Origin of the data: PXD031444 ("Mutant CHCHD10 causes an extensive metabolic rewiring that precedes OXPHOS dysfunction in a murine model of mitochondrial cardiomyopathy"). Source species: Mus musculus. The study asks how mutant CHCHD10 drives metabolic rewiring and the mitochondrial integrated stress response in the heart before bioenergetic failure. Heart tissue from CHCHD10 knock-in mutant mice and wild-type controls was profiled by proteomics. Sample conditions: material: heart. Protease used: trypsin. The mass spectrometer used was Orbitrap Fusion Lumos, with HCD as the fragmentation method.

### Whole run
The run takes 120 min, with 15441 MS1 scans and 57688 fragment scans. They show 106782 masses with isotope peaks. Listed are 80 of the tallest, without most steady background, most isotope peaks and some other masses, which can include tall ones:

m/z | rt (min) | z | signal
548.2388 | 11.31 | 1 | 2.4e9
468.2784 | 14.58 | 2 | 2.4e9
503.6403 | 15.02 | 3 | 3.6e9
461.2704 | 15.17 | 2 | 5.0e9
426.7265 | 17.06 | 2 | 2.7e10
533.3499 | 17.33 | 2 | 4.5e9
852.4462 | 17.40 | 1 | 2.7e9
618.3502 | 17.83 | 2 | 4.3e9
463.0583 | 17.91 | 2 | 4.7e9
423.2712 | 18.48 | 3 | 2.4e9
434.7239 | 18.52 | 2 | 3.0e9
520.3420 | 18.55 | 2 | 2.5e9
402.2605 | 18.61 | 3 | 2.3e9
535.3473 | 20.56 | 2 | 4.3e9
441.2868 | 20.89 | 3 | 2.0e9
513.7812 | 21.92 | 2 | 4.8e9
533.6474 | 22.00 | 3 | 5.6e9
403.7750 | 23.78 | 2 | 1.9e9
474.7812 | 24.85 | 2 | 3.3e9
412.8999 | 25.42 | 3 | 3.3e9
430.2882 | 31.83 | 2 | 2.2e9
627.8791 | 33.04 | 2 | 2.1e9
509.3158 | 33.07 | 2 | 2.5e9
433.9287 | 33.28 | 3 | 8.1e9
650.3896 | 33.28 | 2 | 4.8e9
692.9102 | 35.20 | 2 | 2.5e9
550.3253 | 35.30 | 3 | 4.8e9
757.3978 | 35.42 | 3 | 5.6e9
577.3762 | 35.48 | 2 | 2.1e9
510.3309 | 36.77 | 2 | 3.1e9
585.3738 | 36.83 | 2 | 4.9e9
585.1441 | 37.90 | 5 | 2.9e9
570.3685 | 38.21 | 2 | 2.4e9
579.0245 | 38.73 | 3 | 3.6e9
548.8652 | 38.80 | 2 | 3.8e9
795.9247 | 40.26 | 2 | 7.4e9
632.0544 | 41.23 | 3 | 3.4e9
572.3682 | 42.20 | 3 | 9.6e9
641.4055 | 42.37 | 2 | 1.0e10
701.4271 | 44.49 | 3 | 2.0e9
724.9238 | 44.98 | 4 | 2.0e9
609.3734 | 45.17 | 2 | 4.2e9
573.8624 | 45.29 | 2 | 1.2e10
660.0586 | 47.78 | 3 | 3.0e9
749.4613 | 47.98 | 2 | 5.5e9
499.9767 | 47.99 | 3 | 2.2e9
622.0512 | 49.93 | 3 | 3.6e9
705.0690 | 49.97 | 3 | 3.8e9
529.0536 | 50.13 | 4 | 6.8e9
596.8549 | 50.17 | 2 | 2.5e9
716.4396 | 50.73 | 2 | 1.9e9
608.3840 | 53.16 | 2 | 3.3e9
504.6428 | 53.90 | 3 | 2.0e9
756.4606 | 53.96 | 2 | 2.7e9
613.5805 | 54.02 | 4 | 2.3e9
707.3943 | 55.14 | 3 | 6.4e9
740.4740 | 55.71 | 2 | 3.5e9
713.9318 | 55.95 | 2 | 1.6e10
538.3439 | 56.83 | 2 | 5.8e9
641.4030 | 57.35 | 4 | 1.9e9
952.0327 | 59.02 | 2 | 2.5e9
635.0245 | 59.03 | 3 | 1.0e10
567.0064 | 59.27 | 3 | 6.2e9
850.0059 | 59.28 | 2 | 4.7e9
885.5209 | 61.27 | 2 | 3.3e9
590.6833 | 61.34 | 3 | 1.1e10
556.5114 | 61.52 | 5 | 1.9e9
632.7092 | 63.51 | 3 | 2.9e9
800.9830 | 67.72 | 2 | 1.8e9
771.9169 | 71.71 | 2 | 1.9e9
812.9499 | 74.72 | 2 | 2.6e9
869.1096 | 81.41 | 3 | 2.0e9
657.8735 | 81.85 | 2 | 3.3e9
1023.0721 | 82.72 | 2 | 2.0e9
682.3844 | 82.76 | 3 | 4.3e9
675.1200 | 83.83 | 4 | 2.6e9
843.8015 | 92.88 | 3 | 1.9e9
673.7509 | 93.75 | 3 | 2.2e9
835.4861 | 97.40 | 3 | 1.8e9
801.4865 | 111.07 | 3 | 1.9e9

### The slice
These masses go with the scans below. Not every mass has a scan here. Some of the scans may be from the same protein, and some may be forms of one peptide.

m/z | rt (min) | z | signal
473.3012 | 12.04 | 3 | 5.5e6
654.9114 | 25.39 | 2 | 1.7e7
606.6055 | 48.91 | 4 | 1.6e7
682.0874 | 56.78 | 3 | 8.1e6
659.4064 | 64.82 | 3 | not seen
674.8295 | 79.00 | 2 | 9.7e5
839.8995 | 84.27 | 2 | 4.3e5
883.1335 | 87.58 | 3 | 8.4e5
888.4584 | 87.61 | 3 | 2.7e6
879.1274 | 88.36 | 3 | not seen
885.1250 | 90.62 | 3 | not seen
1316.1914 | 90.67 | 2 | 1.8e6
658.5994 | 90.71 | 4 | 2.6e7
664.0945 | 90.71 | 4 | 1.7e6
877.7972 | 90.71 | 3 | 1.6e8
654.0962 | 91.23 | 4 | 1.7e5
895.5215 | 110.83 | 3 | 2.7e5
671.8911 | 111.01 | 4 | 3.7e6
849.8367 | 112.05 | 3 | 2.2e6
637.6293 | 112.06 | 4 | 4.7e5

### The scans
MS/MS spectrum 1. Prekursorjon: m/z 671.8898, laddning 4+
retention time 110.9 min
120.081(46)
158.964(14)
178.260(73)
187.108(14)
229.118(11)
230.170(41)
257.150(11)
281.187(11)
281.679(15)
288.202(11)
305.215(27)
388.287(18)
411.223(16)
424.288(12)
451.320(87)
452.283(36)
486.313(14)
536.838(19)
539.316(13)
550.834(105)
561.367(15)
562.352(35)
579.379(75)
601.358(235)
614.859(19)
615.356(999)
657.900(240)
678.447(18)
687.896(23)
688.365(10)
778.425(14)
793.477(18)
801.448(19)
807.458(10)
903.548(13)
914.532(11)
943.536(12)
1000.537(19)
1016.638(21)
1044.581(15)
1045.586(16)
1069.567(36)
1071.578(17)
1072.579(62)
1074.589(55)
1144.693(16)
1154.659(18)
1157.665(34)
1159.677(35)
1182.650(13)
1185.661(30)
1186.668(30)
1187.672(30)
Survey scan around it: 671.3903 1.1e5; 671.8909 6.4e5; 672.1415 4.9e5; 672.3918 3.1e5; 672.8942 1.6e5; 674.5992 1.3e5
Ranking:
* ELK(tmtpro)DLLQTELSGFLDVQK(tmtpro) | 90%
Source protein: Protein S100-A1 (S100a1, P56565)
Fragment assignments:
120.081	imm F
281.679	y2-NH3 2+
305.215	cleaved tag
451.320	y1
452.283	b5 2+
561.367	y2-H2O
562.352	y2-NH3
579.379	y2
614.859	b8-NH3 2+
678.447	y3
687.896	b9 2+
793.477	y4
807.458	b12-H2O 2+
903.548	b5
1016.638	b6
1044.581	b16-H2O 2+
1144.693	b7

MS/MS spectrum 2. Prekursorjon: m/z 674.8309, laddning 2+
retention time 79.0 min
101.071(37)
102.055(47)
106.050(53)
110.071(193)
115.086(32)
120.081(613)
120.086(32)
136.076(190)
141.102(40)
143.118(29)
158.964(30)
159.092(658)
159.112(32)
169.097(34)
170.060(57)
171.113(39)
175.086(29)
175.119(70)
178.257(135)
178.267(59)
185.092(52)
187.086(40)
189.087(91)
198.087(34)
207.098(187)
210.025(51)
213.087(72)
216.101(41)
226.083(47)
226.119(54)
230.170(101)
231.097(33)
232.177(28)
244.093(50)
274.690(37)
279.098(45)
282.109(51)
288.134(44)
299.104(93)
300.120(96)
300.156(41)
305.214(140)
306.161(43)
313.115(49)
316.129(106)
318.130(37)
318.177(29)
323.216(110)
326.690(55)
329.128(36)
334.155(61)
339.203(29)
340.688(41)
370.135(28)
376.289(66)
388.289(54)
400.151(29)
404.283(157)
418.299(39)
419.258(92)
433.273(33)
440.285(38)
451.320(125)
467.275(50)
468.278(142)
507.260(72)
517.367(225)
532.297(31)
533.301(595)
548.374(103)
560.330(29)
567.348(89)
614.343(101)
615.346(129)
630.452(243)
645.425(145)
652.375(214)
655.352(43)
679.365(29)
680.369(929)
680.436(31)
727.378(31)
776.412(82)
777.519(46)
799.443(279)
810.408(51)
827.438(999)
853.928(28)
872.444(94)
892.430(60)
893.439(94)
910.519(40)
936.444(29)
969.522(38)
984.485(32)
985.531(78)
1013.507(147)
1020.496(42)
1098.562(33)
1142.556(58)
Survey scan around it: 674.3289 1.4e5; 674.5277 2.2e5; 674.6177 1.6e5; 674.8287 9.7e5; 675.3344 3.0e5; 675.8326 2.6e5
Ranking:
* (tmtpro)-NNFFWETS | 99%
Source protein: Protein S100-A1 (S100a1, P56565)
Fragment assignments:
102.055	imm E
106.050	y1
120.081	imm F
159.092	imm W
189.087	y2-H2O
207.098	y2
213.087	internal ET-H2O
231.097	internal ET
288.134	internal WE-CO
305.214	cleaved tag
306.161	internal FW-CO
316.129	internal WE
318.130	y3-H2O
334.155	internal FW
419.258	b1
533.301	b2
652.375	a3
680.369	b3
799.443	a4
810.408	b4-NH3
827.438	b4
1013.507	b5
1142.556	b6

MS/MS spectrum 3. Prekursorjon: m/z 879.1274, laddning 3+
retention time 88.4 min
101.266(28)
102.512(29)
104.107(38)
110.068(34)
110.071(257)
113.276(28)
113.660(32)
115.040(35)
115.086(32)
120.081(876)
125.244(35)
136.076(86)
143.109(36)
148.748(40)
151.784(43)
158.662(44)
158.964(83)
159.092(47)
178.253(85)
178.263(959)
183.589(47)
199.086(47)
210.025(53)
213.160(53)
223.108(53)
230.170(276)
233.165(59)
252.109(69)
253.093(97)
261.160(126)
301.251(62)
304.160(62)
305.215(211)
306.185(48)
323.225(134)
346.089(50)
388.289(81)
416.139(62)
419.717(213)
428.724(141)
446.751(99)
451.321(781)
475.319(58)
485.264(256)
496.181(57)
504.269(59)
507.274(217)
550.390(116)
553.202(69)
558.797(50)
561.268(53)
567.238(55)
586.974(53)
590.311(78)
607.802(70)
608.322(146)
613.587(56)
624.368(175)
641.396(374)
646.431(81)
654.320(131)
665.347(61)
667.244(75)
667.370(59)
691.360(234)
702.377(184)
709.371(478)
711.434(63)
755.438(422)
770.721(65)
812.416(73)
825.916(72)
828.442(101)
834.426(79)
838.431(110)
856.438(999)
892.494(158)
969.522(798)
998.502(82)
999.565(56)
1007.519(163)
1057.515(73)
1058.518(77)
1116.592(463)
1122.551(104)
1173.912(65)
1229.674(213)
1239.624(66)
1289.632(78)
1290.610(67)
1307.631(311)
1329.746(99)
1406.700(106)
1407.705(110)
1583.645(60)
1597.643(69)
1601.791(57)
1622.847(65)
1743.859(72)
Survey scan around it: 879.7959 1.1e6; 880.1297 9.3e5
Ranking:
* (tmtpro)-SDTTFLFLVGQDDHNW(kyn)K(tmtpro) | 90%
Source protein: Acyl-coenzyme A thioesterase 2, mitochondrial (Acot2, Q9QYR9) (or a close relative)
Fragment assignments:
110.071	imm H
120.081	imm F
159.092	imm W
213.160	internal LV
233.165	internal FL-CO
252.109	internal HN
253.093	internal DH
261.160	internal FL
305.215	cleaved tag
416.139	internal GQDD
446.751	y4 2+
451.321	y1
496.181	internal QDDH
504.269	y5 2+
507.274	b2
590.311	b3-H2O
608.322	b3
624.368	y2-NH3
641.396	y2
654.320	y8 2+
691.360	b4-H2O
709.371	b4
755.438	y3
828.442	a5
838.431	b5-H2O
856.438	b5
892.494	y4
969.522	b6
1007.519	y5
1116.592	b7
1122.551	y6
1229.674	b8
1289.632	y8-H2O
1290.610	y8-NH3
1307.631	y8
1406.700	y9
1407.705	y9 isotope

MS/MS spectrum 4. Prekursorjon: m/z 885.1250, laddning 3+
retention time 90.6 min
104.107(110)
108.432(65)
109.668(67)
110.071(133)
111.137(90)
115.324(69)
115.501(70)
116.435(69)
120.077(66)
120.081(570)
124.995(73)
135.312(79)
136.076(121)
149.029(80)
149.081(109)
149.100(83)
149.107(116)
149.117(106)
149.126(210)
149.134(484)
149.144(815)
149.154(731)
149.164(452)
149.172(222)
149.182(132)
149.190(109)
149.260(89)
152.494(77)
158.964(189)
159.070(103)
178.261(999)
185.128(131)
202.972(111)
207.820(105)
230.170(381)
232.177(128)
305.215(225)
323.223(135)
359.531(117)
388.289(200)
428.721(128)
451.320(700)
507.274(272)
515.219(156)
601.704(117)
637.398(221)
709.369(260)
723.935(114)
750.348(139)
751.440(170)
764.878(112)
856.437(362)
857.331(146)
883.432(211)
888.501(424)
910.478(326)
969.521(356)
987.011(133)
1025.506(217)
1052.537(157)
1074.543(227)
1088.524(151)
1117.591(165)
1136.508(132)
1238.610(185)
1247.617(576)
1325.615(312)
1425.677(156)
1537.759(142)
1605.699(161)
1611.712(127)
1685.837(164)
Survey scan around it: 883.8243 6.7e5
Relative to scan 3, the neutral mass is about 17.99 Da heavier. Recurring here: that scan's b2, b4, b5, b6 and y1. Moved by the same mass: scan 3's y5 to 1025.506, y8 to 1325.615.
Ranking:
* (tmtpro)-SDTTFLFLVGQDDHNWK(tmtpro) with a sodium ion in place of a proton (+21.982 Da) (unlocalised) | 90%
Source protein: Acyl-coenzyme A thioesterase 2, mitochondrial (Acot2, Q9QYR9) (or a close relative)
Fragment assignments:
110.071	imm H
120.081	imm F
305.215	cleaved tag
451.320	y1
507.274	b2
637.398	y2
709.369	b4
751.440	y3
856.437	b5
888.501	y4
969.521	b6
1025.506	y5
1325.615	y8
1537.759	y10

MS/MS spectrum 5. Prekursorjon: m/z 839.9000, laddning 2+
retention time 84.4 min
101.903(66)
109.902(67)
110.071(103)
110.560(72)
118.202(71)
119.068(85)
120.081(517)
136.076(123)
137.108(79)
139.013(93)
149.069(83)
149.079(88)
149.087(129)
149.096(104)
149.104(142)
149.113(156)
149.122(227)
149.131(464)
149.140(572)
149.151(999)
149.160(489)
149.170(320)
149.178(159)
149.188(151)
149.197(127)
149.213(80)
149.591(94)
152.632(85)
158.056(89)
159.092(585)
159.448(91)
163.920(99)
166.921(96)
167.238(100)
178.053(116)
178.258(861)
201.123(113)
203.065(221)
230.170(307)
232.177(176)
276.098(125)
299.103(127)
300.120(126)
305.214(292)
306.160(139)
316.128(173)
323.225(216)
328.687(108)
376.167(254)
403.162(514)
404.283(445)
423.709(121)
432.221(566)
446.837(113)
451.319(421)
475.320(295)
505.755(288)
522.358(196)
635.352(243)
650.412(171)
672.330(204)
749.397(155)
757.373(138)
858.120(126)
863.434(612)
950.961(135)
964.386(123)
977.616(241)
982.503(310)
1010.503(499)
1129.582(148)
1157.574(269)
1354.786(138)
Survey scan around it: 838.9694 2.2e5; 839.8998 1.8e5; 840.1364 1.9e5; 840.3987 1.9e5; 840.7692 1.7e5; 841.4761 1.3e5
Relative to scan 2, this peptide measures about 330.14 Da heavier. Shifted by that mass: that scan's b1 to 749.397 (b4 here), b2 to 863.434 (b5 here), b3 to 1010.503 (b6 here), b4 to 1157.574 (b7 here).
Ranking:
* (tmtpro)-VAC(cam)NNFFWETS | 99%
Source protein: Protein S100-A1 (S100a1, P56565)
Fragment assignments:
120.081	imm F
159.092	imm W
305.214	cleaved tag
404.283	b1
475.320	b2
635.352	b3
749.397	b4
863.434	b5
982.503	a6
1010.503	b6
1129.582	a7
1157.574	b7

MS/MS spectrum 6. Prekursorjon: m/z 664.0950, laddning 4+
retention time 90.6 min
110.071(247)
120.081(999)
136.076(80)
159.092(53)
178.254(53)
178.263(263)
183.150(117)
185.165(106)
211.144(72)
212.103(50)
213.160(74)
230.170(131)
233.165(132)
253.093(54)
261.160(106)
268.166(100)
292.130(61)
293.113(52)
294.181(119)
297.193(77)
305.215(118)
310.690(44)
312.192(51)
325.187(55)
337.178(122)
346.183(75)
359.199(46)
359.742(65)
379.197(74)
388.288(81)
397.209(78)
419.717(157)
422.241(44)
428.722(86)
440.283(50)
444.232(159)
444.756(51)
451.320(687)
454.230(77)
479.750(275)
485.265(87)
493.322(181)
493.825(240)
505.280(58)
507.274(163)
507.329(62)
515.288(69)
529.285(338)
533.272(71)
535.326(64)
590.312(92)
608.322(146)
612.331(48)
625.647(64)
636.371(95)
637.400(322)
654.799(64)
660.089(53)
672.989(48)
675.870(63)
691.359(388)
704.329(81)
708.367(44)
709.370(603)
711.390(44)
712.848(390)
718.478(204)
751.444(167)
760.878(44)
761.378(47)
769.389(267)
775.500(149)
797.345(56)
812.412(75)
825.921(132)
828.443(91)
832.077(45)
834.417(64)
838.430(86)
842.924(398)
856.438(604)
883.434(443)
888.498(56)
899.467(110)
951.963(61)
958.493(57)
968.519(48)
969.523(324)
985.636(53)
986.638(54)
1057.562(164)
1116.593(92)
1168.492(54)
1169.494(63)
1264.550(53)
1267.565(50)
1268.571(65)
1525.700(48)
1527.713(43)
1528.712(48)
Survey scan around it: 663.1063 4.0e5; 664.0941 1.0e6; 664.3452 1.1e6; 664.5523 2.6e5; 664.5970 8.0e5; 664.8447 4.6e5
Same neutral mass as scan 4, at another charge and at about the same time. A modification may sit on another residue here, which would move the fragments between the two sites. The peaks in common include that scan's b2, b4, b5, b6, y1, y2, y3 and y4.
Ranking:
* (tmtpro)-SDTTFLFLVGQDDHNWK(tmtpro) with a sodium ion in place of a proton (+21.982 Da) (unlocalised) | 90%
Source protein: Acyl-coenzyme A thioesterase 2, mitochondrial (Acot2, Q9QYR9) (or a close relative)
Fragment assignments:
110.071	imm H
120.081	imm F
159.092	imm W
185.165	internal LV-CO
213.160	internal LV
233.165	internal FL-CO
253.093	internal DH
261.160	internal FL
305.215	cleaved tag
310.690	y2-NH3 2+
444.756	y4 2+
451.320	y1
507.274	b2
590.312	b3-H2O
608.322	b3
637.400	y2
654.799	y8-NH3 2+
691.359	b4-H2O
704.329	y9-NH3 2+
709.370	b4
712.848	y9 2+
751.444	y3
760.878	y10-NH3 2+
761.378	y10-NH3 2+ isotope
769.389	y10 2+
828.443	a5
834.417	y11-NH3 2+
838.430	b5-H2O
842.924	y11 2+
856.438	b5
888.498	y4
899.467	y12 2+
951.963	b14 2+
969.523	b6
1116.593	b7

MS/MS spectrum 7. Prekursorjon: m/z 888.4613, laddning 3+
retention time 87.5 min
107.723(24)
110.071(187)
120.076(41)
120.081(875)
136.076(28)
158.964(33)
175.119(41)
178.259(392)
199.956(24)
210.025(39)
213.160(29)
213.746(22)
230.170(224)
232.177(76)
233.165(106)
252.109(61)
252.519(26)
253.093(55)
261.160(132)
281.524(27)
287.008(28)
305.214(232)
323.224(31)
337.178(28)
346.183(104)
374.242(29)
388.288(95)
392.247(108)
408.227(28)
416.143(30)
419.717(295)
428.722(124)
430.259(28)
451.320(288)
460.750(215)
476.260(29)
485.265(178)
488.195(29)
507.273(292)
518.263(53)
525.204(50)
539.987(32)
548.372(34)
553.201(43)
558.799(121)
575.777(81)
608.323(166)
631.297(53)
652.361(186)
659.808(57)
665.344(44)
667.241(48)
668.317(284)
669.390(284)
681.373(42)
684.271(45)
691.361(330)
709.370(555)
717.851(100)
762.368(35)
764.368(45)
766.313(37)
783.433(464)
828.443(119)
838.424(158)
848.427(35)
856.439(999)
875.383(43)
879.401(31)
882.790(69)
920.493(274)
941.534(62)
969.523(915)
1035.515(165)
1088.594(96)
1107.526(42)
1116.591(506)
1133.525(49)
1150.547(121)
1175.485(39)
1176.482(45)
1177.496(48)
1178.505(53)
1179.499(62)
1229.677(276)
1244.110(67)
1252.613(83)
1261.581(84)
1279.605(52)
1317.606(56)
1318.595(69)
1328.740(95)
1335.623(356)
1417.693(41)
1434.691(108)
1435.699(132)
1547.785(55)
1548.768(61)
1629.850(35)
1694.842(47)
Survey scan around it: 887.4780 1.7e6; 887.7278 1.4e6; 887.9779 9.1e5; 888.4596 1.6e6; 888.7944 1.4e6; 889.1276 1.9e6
Against scan 4, this peptide measures about 10.01 Da heavier. Recurring here: that scan's b2, b4, b5, b6 and y1. Shifted by that mass: scan 4's y5 to 1035.515, y8 to 1335.623, y10 to 1547.785.
Ranking:
* (tmtpro)-SDTTFLFLVGQDDHNW(diox)K(tmtpro) | 90%
Source protein: Acyl-coenzyme A thioesterase 2, mitochondrial (Acot2, Q9QYR9) (or a close relative)
Fragment assignments:
110.071	imm H
120.081	imm F
213.160	internal LV
233.165	internal FL-CO
252.109	internal HN
253.093	internal DH
261.160	internal FL
305.214	cleaved tag
374.242	internal LFL
392.247	b1
408.227	internal FLF
416.143	internal GQDD
451.320	y1
460.750	y4 2+
507.273	b2
518.263	y5 2+
575.777	y6 2+
608.323	b3
631.297	y7-NH3 2+
652.361	y2-NH3
659.808	y8-NH3 2+
668.317	y8 2+
669.390	y2
681.373	a4
691.361	b4-H2O
709.370	b4
717.851	y9 2+
783.433	y3
828.443	a5
838.424	b5-H2O
856.439	b5
882.790	precursor-NH3 3+
920.493	y4
941.534	a6
969.523	b6
1035.515	y5
1088.594	a7
1116.591	b7
1133.525	y6-NH3
1150.547	y6
1229.677	b8
1261.581	y7-NH3
1317.606	y8-H2O
1318.595	y8-NH3
1328.740	b9
1335.623	y8
1434.691	y9
1435.699	y9 isotope
1547.785	y10
1694.842	y11

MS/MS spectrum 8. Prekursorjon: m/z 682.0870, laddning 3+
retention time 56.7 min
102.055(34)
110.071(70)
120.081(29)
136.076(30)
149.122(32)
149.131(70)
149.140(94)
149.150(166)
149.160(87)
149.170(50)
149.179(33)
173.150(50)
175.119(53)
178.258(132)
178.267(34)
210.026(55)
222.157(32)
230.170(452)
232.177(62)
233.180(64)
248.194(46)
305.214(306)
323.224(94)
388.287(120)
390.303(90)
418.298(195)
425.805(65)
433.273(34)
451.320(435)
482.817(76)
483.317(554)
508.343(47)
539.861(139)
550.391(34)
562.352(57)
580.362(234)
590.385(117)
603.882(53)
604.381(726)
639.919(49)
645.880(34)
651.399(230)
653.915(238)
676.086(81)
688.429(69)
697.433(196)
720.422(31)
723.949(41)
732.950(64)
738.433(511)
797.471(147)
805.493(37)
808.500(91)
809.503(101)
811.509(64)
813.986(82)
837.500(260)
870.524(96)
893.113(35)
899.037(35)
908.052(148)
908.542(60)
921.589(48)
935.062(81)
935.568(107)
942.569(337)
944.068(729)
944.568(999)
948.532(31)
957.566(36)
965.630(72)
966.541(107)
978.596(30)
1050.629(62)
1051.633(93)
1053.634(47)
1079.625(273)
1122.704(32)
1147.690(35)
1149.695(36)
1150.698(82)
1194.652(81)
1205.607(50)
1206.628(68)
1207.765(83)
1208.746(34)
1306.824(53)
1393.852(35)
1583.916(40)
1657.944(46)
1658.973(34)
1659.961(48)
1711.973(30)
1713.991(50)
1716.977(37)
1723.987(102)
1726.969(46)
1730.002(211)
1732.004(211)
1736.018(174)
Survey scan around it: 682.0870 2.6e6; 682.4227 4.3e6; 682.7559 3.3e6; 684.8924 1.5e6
Ranking:
* (tmtpro)-LK(tmtpro)DLEVSAEK(tmtpro) | 99%
Source protein: BAG family molecular chaperone regulator 1 (Bag1, Q60739)
Fragment assignments:
102.055	imm E
305.214	cleaved tag
390.303	a1
418.298	b1
425.805	b2 2+
451.320	y1
483.317	b3 2+
539.861	b4 2+
562.352	y2-H2O
580.362	y2
604.381	b5 2+
651.399	y3
653.915	b6 2+
676.086	precursor-H2O 3+
688.429	b7-H2O 2+
697.433	b7 2+
720.422	y4-H2O
723.949	b8-H2O 2+
732.950	b8 2+
738.433	y4
797.471	b9 2+
813.986	y9 2+
837.500	y5
948.532	y6-H2O
965.630	b3
966.541	y6
1079.625	y7
1194.652	y8
1207.765	b5
1306.824	b6
1393.852	b7

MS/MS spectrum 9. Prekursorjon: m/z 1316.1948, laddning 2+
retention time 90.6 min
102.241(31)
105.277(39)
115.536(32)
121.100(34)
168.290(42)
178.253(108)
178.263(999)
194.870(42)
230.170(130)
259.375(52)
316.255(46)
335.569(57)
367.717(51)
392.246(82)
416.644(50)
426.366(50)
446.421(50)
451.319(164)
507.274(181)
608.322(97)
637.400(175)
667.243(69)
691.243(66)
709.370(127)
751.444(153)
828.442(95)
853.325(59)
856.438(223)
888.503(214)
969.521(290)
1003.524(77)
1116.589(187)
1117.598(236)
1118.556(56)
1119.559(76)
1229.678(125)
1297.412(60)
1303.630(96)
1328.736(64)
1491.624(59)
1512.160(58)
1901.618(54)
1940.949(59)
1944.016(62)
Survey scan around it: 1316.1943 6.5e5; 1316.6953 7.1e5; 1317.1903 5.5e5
Compared with scan 3, this peptide measures about 3.99 Da lighter. Recurring here: scan 3's b2, b3, b4, b5, b6, b7, b8 and y1. Moved by the same mass: that scan's y2 to 637.400, y3 to 751.444, y4 to 888.503, y5 to 1003.524, y6 to 1118.556.
Ranking:
* (tmtpro)-SDTTFLFLVGQDDHNWK(tmtpro) | 99%
Source protein: Acyl-coenzyme A thioesterase 2, mitochondrial (Acot2, Q9QYR9) (or a close relative)
Fragment assignments:
392.246	b1
451.319	y1
507.274	b2
608.322	b3
637.400	y2
709.370	b4
751.444	y3
828.442	a5
856.438	b5
888.503	y4
969.521	b6
1003.524	y5
1116.589	b7
1117.598	b7 isotope
1118.556	y6
1119.559	y6 isotope
1229.678	b8
1303.630	y8
1328.736	b9

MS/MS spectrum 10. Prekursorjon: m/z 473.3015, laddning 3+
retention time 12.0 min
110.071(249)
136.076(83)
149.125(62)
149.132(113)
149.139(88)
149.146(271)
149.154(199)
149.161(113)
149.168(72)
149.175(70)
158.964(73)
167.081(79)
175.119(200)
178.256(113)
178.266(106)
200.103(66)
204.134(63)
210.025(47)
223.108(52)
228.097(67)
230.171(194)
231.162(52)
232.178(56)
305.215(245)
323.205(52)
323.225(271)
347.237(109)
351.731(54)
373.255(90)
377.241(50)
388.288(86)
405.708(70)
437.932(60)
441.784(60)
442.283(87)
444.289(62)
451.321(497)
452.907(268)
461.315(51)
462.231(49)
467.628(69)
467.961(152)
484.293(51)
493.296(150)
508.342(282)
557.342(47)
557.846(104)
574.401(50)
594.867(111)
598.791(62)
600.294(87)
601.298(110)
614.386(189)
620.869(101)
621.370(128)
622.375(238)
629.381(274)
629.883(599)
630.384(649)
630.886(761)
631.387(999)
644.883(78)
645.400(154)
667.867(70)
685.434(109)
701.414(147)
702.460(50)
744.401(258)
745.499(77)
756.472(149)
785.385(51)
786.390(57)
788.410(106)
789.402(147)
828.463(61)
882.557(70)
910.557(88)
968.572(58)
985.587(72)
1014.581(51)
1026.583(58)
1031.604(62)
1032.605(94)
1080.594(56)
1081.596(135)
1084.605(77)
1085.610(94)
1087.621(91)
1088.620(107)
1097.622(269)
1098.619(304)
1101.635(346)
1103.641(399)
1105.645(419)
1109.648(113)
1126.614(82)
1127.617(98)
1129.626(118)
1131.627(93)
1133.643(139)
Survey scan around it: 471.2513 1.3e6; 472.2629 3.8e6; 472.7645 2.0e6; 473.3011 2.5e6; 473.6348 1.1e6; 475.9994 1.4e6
Ranking:
* (tmtpro)-RLQAHGK(tmtpro) | 90%
Source protein: Acyl-coenzyme A thioesterase 2, mitochondrial (Acot2, Q9QYR9) (or a close relative)
Fragment assignments:
110.071	imm H
231.162	b1 2+
305.215	cleaved tag
323.205	y3 2+
351.731	b3 2+
451.321	y1
461.315	b1
467.628	precursor-NH3 3+
484.293	b6 2+
508.342	y2
574.401	b2
645.400	y3
685.434	b3-NH3
702.460	b3
756.472	b4-NH3
882.557	a5
910.557	b5

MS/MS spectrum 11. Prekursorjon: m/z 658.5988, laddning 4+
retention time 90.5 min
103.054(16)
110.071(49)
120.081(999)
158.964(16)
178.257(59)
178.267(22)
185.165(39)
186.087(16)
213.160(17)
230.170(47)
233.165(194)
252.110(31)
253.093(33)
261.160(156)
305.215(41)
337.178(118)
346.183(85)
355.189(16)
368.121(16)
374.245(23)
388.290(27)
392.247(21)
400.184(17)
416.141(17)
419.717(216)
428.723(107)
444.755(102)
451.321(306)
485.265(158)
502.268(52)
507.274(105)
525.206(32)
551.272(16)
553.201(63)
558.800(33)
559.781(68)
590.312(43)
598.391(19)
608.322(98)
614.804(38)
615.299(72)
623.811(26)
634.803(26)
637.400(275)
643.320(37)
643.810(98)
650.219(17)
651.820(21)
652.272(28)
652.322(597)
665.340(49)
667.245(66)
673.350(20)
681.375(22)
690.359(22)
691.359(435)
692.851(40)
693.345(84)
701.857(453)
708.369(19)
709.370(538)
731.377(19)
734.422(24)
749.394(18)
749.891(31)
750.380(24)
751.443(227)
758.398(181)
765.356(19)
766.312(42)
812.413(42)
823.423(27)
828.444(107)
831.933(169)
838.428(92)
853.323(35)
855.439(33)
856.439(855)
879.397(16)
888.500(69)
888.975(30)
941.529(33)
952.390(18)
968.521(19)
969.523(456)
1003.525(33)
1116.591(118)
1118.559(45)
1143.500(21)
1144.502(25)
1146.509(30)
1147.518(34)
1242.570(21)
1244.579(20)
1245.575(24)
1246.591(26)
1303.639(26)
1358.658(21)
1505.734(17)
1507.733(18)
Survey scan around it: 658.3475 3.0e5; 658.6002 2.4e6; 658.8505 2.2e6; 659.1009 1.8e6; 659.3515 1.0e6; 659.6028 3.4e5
Same neutral mass as scan 9, at another charge and at about the same time. Shared peaks include scan 9's b7, y1, y2, y3, y4, y5, y6 and y8.
Ranking:
* (tmtpro)-SDTTFLFLVGQDDHNWK(tmtpro) | 99%
Source protein: Acyl-coenzyme A thioesterase 2, mitochondrial (Acot2, Q9QYR9) (or a close relative)
Fragment assignments:
110.071	imm H
120.081	imm F
185.165	internal LV-CO
186.087	internal GQ
213.160	internal LV
233.165	internal FL-CO
252.110	internal HN
253.093	internal DH
261.160	internal FL
305.215	cleaved tag
368.121	internal DDH
374.245	internal LFL
392.247	b1
400.184	internal VGQD
416.141	internal GQDD
444.755	y4 2+
451.321	y1
502.268	y5 2+
507.274	b2
551.272	y6-NH3 2+
559.781	y6 2+
590.312	b3-H2O
608.322	b3
614.804	y7-H2O 2+
615.299	y7-NH3 2+
623.811	y7 2+
637.400	y2
643.320	y8-H2O 2+
643.810	y8-NH3 2+
652.322	y8 2+
681.375	a4
691.359	b4-H2O
692.851	y9-H2O 2+
693.345	y9-NH3 2+
701.857	y9 2+
709.370	b4
734.422	y3-NH3
749.394	y10-H2O 2+
749.891	y10-NH3 2+
751.443	y3
758.398	y10 2+
823.423	y11-NH3 2+
828.444	a5
831.933	y11 2+
838.428	b5-H2O
856.439	b5
888.500	y4
941.529	a6
969.523	b6
1003.525	y5
1116.591	b7
1118.559	y6
1303.639	y8

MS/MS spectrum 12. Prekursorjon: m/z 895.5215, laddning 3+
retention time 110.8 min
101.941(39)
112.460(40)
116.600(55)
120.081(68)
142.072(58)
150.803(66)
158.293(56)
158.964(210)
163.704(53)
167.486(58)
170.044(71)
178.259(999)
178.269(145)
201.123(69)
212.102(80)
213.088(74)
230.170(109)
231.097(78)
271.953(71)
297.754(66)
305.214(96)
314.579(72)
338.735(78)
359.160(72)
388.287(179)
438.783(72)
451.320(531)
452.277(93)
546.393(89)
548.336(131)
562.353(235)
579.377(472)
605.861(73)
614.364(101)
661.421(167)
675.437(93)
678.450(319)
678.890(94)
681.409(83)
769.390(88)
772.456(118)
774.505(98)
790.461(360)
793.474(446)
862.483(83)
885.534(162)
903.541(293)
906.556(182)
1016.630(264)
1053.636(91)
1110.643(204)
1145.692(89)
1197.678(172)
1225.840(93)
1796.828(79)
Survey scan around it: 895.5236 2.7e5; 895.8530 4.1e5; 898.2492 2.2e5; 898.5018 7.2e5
The same neutral mass as scan 1, at another charge and at about the same time. The peaks in common include that scan's b5, b5 2+, b6, y1, y2, y3 and y4.
Ranking:
* ELK(tmtpro)DLLQTELSGFLDVQK(tmtpro) | 99%
Source protein: Protein S100-A1 (S100a1, P56565)
Fragment assignments:
120.081	imm F
201.123	internal LS
213.088	internal TE-H2O
231.097	internal TE
305.214	cleaved tag
451.320	y1
452.277	b5 2+
546.393	internal LK(tmtpro)
548.336	internal K(tmtpro)D
562.353	y2-NH3
579.377	y2
614.364	b8-H2O 2+
661.421	y3-NH3
675.437	b3
678.450	y3
678.890	b9-H2O 2+
772.456	b4-H2O
774.505	internal LK(tmtpro)DL
790.461	b4
793.474	y4
885.534	b5-H2O
903.541	b5
906.556	y5
1016.630	b6
1053.636	y6
1110.643	y7
1197.678	y8

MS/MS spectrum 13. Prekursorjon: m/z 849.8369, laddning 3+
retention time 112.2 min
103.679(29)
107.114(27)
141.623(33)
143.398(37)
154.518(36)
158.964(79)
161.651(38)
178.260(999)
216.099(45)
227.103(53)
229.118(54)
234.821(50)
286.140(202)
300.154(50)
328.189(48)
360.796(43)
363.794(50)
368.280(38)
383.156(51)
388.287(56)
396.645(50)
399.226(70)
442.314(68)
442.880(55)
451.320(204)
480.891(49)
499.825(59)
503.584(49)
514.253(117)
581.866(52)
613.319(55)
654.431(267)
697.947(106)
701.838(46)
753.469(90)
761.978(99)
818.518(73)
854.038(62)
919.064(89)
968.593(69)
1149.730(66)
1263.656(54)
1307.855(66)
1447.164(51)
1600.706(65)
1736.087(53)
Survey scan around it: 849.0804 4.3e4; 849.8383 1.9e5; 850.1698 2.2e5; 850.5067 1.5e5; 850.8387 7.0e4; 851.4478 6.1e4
Ranking:
* DGLLDVVEALQSPLVDK(tmtpro)K(tmtpro) | 99%
Source protein: Acyl-coenzyme A thioesterase 2, mitochondrial (Acot2, Q9QYR9)
Fragment assignments:
286.140	b3
300.154	internal VEA
328.189	internal LDV
399.226	b4
442.314	y2 2+
451.320	y1
499.825	y3 2+
514.253	b5
613.319	b6
654.431	y6 2+
697.947	y7 2+
753.469	y8-NH3 2+
761.978	y8 2+
818.518	y9 2+
854.038	y10 2+
1307.855	y6

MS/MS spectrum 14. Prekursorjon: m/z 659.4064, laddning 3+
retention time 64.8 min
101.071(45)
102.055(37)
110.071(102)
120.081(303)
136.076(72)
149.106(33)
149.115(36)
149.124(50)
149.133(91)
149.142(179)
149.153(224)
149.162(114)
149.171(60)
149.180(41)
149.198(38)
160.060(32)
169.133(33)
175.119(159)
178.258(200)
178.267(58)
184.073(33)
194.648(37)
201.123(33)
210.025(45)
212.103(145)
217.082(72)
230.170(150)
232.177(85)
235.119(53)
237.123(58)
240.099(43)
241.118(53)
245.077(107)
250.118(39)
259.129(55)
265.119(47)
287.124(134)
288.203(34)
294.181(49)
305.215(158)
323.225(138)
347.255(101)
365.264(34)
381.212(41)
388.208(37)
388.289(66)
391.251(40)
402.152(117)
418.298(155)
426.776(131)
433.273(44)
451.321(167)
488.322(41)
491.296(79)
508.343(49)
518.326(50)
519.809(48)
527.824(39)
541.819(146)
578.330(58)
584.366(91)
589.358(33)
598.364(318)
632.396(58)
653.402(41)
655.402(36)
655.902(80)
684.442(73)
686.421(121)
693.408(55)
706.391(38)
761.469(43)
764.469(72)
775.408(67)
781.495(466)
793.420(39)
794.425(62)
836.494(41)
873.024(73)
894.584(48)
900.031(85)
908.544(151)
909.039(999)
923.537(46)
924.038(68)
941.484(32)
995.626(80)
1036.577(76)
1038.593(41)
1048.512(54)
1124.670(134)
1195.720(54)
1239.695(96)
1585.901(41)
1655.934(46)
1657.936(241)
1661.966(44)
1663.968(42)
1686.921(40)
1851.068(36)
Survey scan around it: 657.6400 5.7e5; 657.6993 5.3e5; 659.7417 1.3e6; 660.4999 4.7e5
Ranking:
* (tmtpro)-K(tmtpro)DETIPPVSLLR | 99%
Source protein: Acyl-coenzyme A thioesterase 2, mitochondrial (Acot2, Q9QYR9)
Fragment assignments:
102.055	imm E
175.119	y1
288.203	y2
294.181	internal PPV
305.215	cleaved tag
381.212	internal PPVS
391.251	y7 2+
426.776	b2 2+
488.322	y4
491.296	b3 2+
541.819	b4 2+
589.358	b5-H2O 2+
598.364	b5 2+
653.402	precursor-H2O 3+
684.442	y6
764.469	y7-NH3
781.495	y7
836.494	b10-NH3 2+
894.584	y8
995.626	y9
1124.670	y10
1195.720	b5
1239.695	y11

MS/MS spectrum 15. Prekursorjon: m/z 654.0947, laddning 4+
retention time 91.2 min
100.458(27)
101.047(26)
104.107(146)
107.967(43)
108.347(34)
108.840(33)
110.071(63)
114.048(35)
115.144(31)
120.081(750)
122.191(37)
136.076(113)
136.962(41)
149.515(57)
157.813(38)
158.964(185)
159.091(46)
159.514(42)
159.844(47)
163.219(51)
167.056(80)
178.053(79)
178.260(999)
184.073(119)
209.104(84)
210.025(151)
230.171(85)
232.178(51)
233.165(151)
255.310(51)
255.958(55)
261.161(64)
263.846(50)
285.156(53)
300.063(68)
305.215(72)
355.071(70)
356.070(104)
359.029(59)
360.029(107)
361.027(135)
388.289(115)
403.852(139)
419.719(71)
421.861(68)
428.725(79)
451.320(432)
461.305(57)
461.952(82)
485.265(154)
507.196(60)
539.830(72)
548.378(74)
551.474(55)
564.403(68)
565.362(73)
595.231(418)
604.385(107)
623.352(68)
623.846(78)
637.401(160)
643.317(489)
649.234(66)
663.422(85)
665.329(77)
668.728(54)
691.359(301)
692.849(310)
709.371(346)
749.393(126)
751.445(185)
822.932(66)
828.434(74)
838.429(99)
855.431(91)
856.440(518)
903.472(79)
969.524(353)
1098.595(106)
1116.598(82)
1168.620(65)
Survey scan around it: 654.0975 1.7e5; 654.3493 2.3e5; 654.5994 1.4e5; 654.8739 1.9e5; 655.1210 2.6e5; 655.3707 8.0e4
Ranking:
* (tmtpro)-SDTTFLFLVGQD(-h2o)DHNWK(tmtpro) | 45%
* (tmtpro)-SDTTFLFLVGQDD(-h2o)HNWK(tmtpro) | 45%
The site of the modification is ambiguous.
Source protein: Acyl-coenzyme A thioesterase 2, mitochondrial (Acot2, Q9QYR9) (or a close relative)
Fragment assignments (top candidate):
110.071	imm H
120.081	imm F
159.091	imm W
233.165	internal FL-CO
261.161	internal FL
285.156	internal VGQ
305.215	cleaved tag
451.320	y1
637.401	y2
643.317	y8 2+
691.359	b4-H2O
692.849	y9 2+
709.371	b4
749.393	y10 2+
751.445	y3
822.932	y11 2+
838.429	b5-H2O
856.440	b5
969.524	b6
1116.598	b7

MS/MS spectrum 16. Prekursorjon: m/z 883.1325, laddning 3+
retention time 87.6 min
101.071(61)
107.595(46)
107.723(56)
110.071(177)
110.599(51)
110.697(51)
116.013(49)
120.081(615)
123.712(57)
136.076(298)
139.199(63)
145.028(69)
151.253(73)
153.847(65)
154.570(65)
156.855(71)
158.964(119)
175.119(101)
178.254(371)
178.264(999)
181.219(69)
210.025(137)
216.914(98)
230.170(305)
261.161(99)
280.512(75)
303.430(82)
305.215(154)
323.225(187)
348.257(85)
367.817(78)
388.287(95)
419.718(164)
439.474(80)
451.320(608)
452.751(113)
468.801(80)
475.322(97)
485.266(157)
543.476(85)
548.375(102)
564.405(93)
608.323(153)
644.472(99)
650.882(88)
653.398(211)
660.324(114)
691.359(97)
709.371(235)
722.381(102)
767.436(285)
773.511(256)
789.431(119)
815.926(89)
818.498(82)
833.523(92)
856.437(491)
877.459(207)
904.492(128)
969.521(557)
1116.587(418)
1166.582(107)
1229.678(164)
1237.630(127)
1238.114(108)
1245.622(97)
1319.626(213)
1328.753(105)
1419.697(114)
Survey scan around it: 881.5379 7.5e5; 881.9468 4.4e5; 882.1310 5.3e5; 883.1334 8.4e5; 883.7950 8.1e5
Compared with scan 9, the neutral mass is about 16.00 Da heavier. The peaks in common include that scan's b3, b4, b5, b6, b7, b8, b9 and y1. Shifted by that mass: scan 9's y2 to 653.398, y3 to 767.436, y4 to 904.492, y8 to 1319.626.
Ranking:
* (tmtpro)-SDTTFLFLVGQDDHNW(ox)K(tmtpro) | 90%
Source protein: Acyl-coenzyme A thioesterase 2, mitochondrial (Acot2, Q9QYR9) (or a close relative)
Fragment assignments:
101.071	imm Q
110.071	imm H
120.081	imm F
261.161	internal FL
305.215	cleaved tag
451.320	y1
452.751	y4 2+
608.323	b3
653.398	y2
660.324	y8 2+
691.359	b4-H2O
709.371	b4
767.436	y3
856.437	b5
877.459	precursor-NH3 3+
904.492	y4
969.521	b6
1116.587	b7
1229.678	b8
1319.626	y8
1328.753	b9

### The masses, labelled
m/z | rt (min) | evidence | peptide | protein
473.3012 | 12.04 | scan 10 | (tmtpro)-RLQAHGK(tmtpro) | Acot2 (or a close relative)
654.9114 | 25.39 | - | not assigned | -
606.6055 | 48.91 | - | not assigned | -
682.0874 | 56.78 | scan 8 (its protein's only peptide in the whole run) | (tmtpro)-LK(tmtpro)DLEVSAEK(tmtpro) | Bag1 (rests on one peptide)
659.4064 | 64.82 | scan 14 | (tmtpro)-K(tmtpro)DETIPPVSLLR | Acot2
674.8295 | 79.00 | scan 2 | (tmtpro)-NNFFWETS | S100a1
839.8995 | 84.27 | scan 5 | (tmtpro)-VAC(cam)NNFFWETS | S100a1
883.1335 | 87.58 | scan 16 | (tmtpro)-SDTTFLFLVGQDDHNW(ox)K(tmtpro) | Acot2 (or a close relative)
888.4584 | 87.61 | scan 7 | (tmtpro)-SDTTFLFLVGQDDHNW(diox)K(tmtpro) | Acot2 (or a close relative)
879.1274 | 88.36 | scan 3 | (tmtpro)-SDTTFLFLVGQDDHNW(kyn)K(tmtpro) | Acot2 (or a close relative)
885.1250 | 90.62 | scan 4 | (tmtpro)-SDTTFLFLVGQDDHNWK(tmtpro) + a sodium ion in place of a proton (+21.982 Da) (site open) | Acot2 (or a close relative)
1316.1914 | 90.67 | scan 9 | (tmtpro)-SDTTFLFLVGQDDHNWK(tmtpro) | Acot2 (or a close relative)
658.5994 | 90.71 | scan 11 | (tmtpro)-SDTTFLFLVGQDDHNWK(tmtpro) | Acot2 (or a close relative)
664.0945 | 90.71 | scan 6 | (tmtpro)-SDTTFLFLVGQDDHNWK(tmtpro) with a sodium ion in place of a proton (+21.982 Da); the site is not settled | Acot2 (or a close relative)
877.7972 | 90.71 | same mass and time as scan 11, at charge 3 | (tmtpro)-SDTTFLFLVGQDDHNWK(tmtpro) | Acot2 (or a close relative)
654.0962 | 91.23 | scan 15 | (tmtpro)-SDTTFLFLVGQD(-h2o)DHNWK(tmtpro) (site uncertain) | Acot2 (or a close relative)
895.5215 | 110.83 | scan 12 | ELK(tmtpro)DLLQTELSGFLDVQK(tmtpro) | S100a1
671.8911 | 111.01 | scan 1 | ELK(tmtpro)DLLQTELSGFLDVQK(tmtpro) | S100a1
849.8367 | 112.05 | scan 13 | DGLLDVVEALQSPLVDK(tmtpro)K(tmtpro) | Acot2
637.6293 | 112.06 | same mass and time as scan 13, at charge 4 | DGLLDVVEALQSPLVDK(tmtpro)K(tmtpro) | Acot2

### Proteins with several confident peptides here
- Scans 1, 2, 5 and 12: 3 peptides of Protein S100-A1 (S100a1, P56565). These scans cover residues 33-50 and 84-94 of its 94 residues.
- Scans 3, 4, 6, 7, 9, 10, 11, 13, 14, 15 and 16: 4 peptides of Acyl-coenzyme A thioesterase 2, mitochondrial (Acot2, Q9QYR9). These scans cover residues 309-320, 328-345, 353-369 and 380-386 of its 453 residues. 2 of the peptides could also come from a close relative.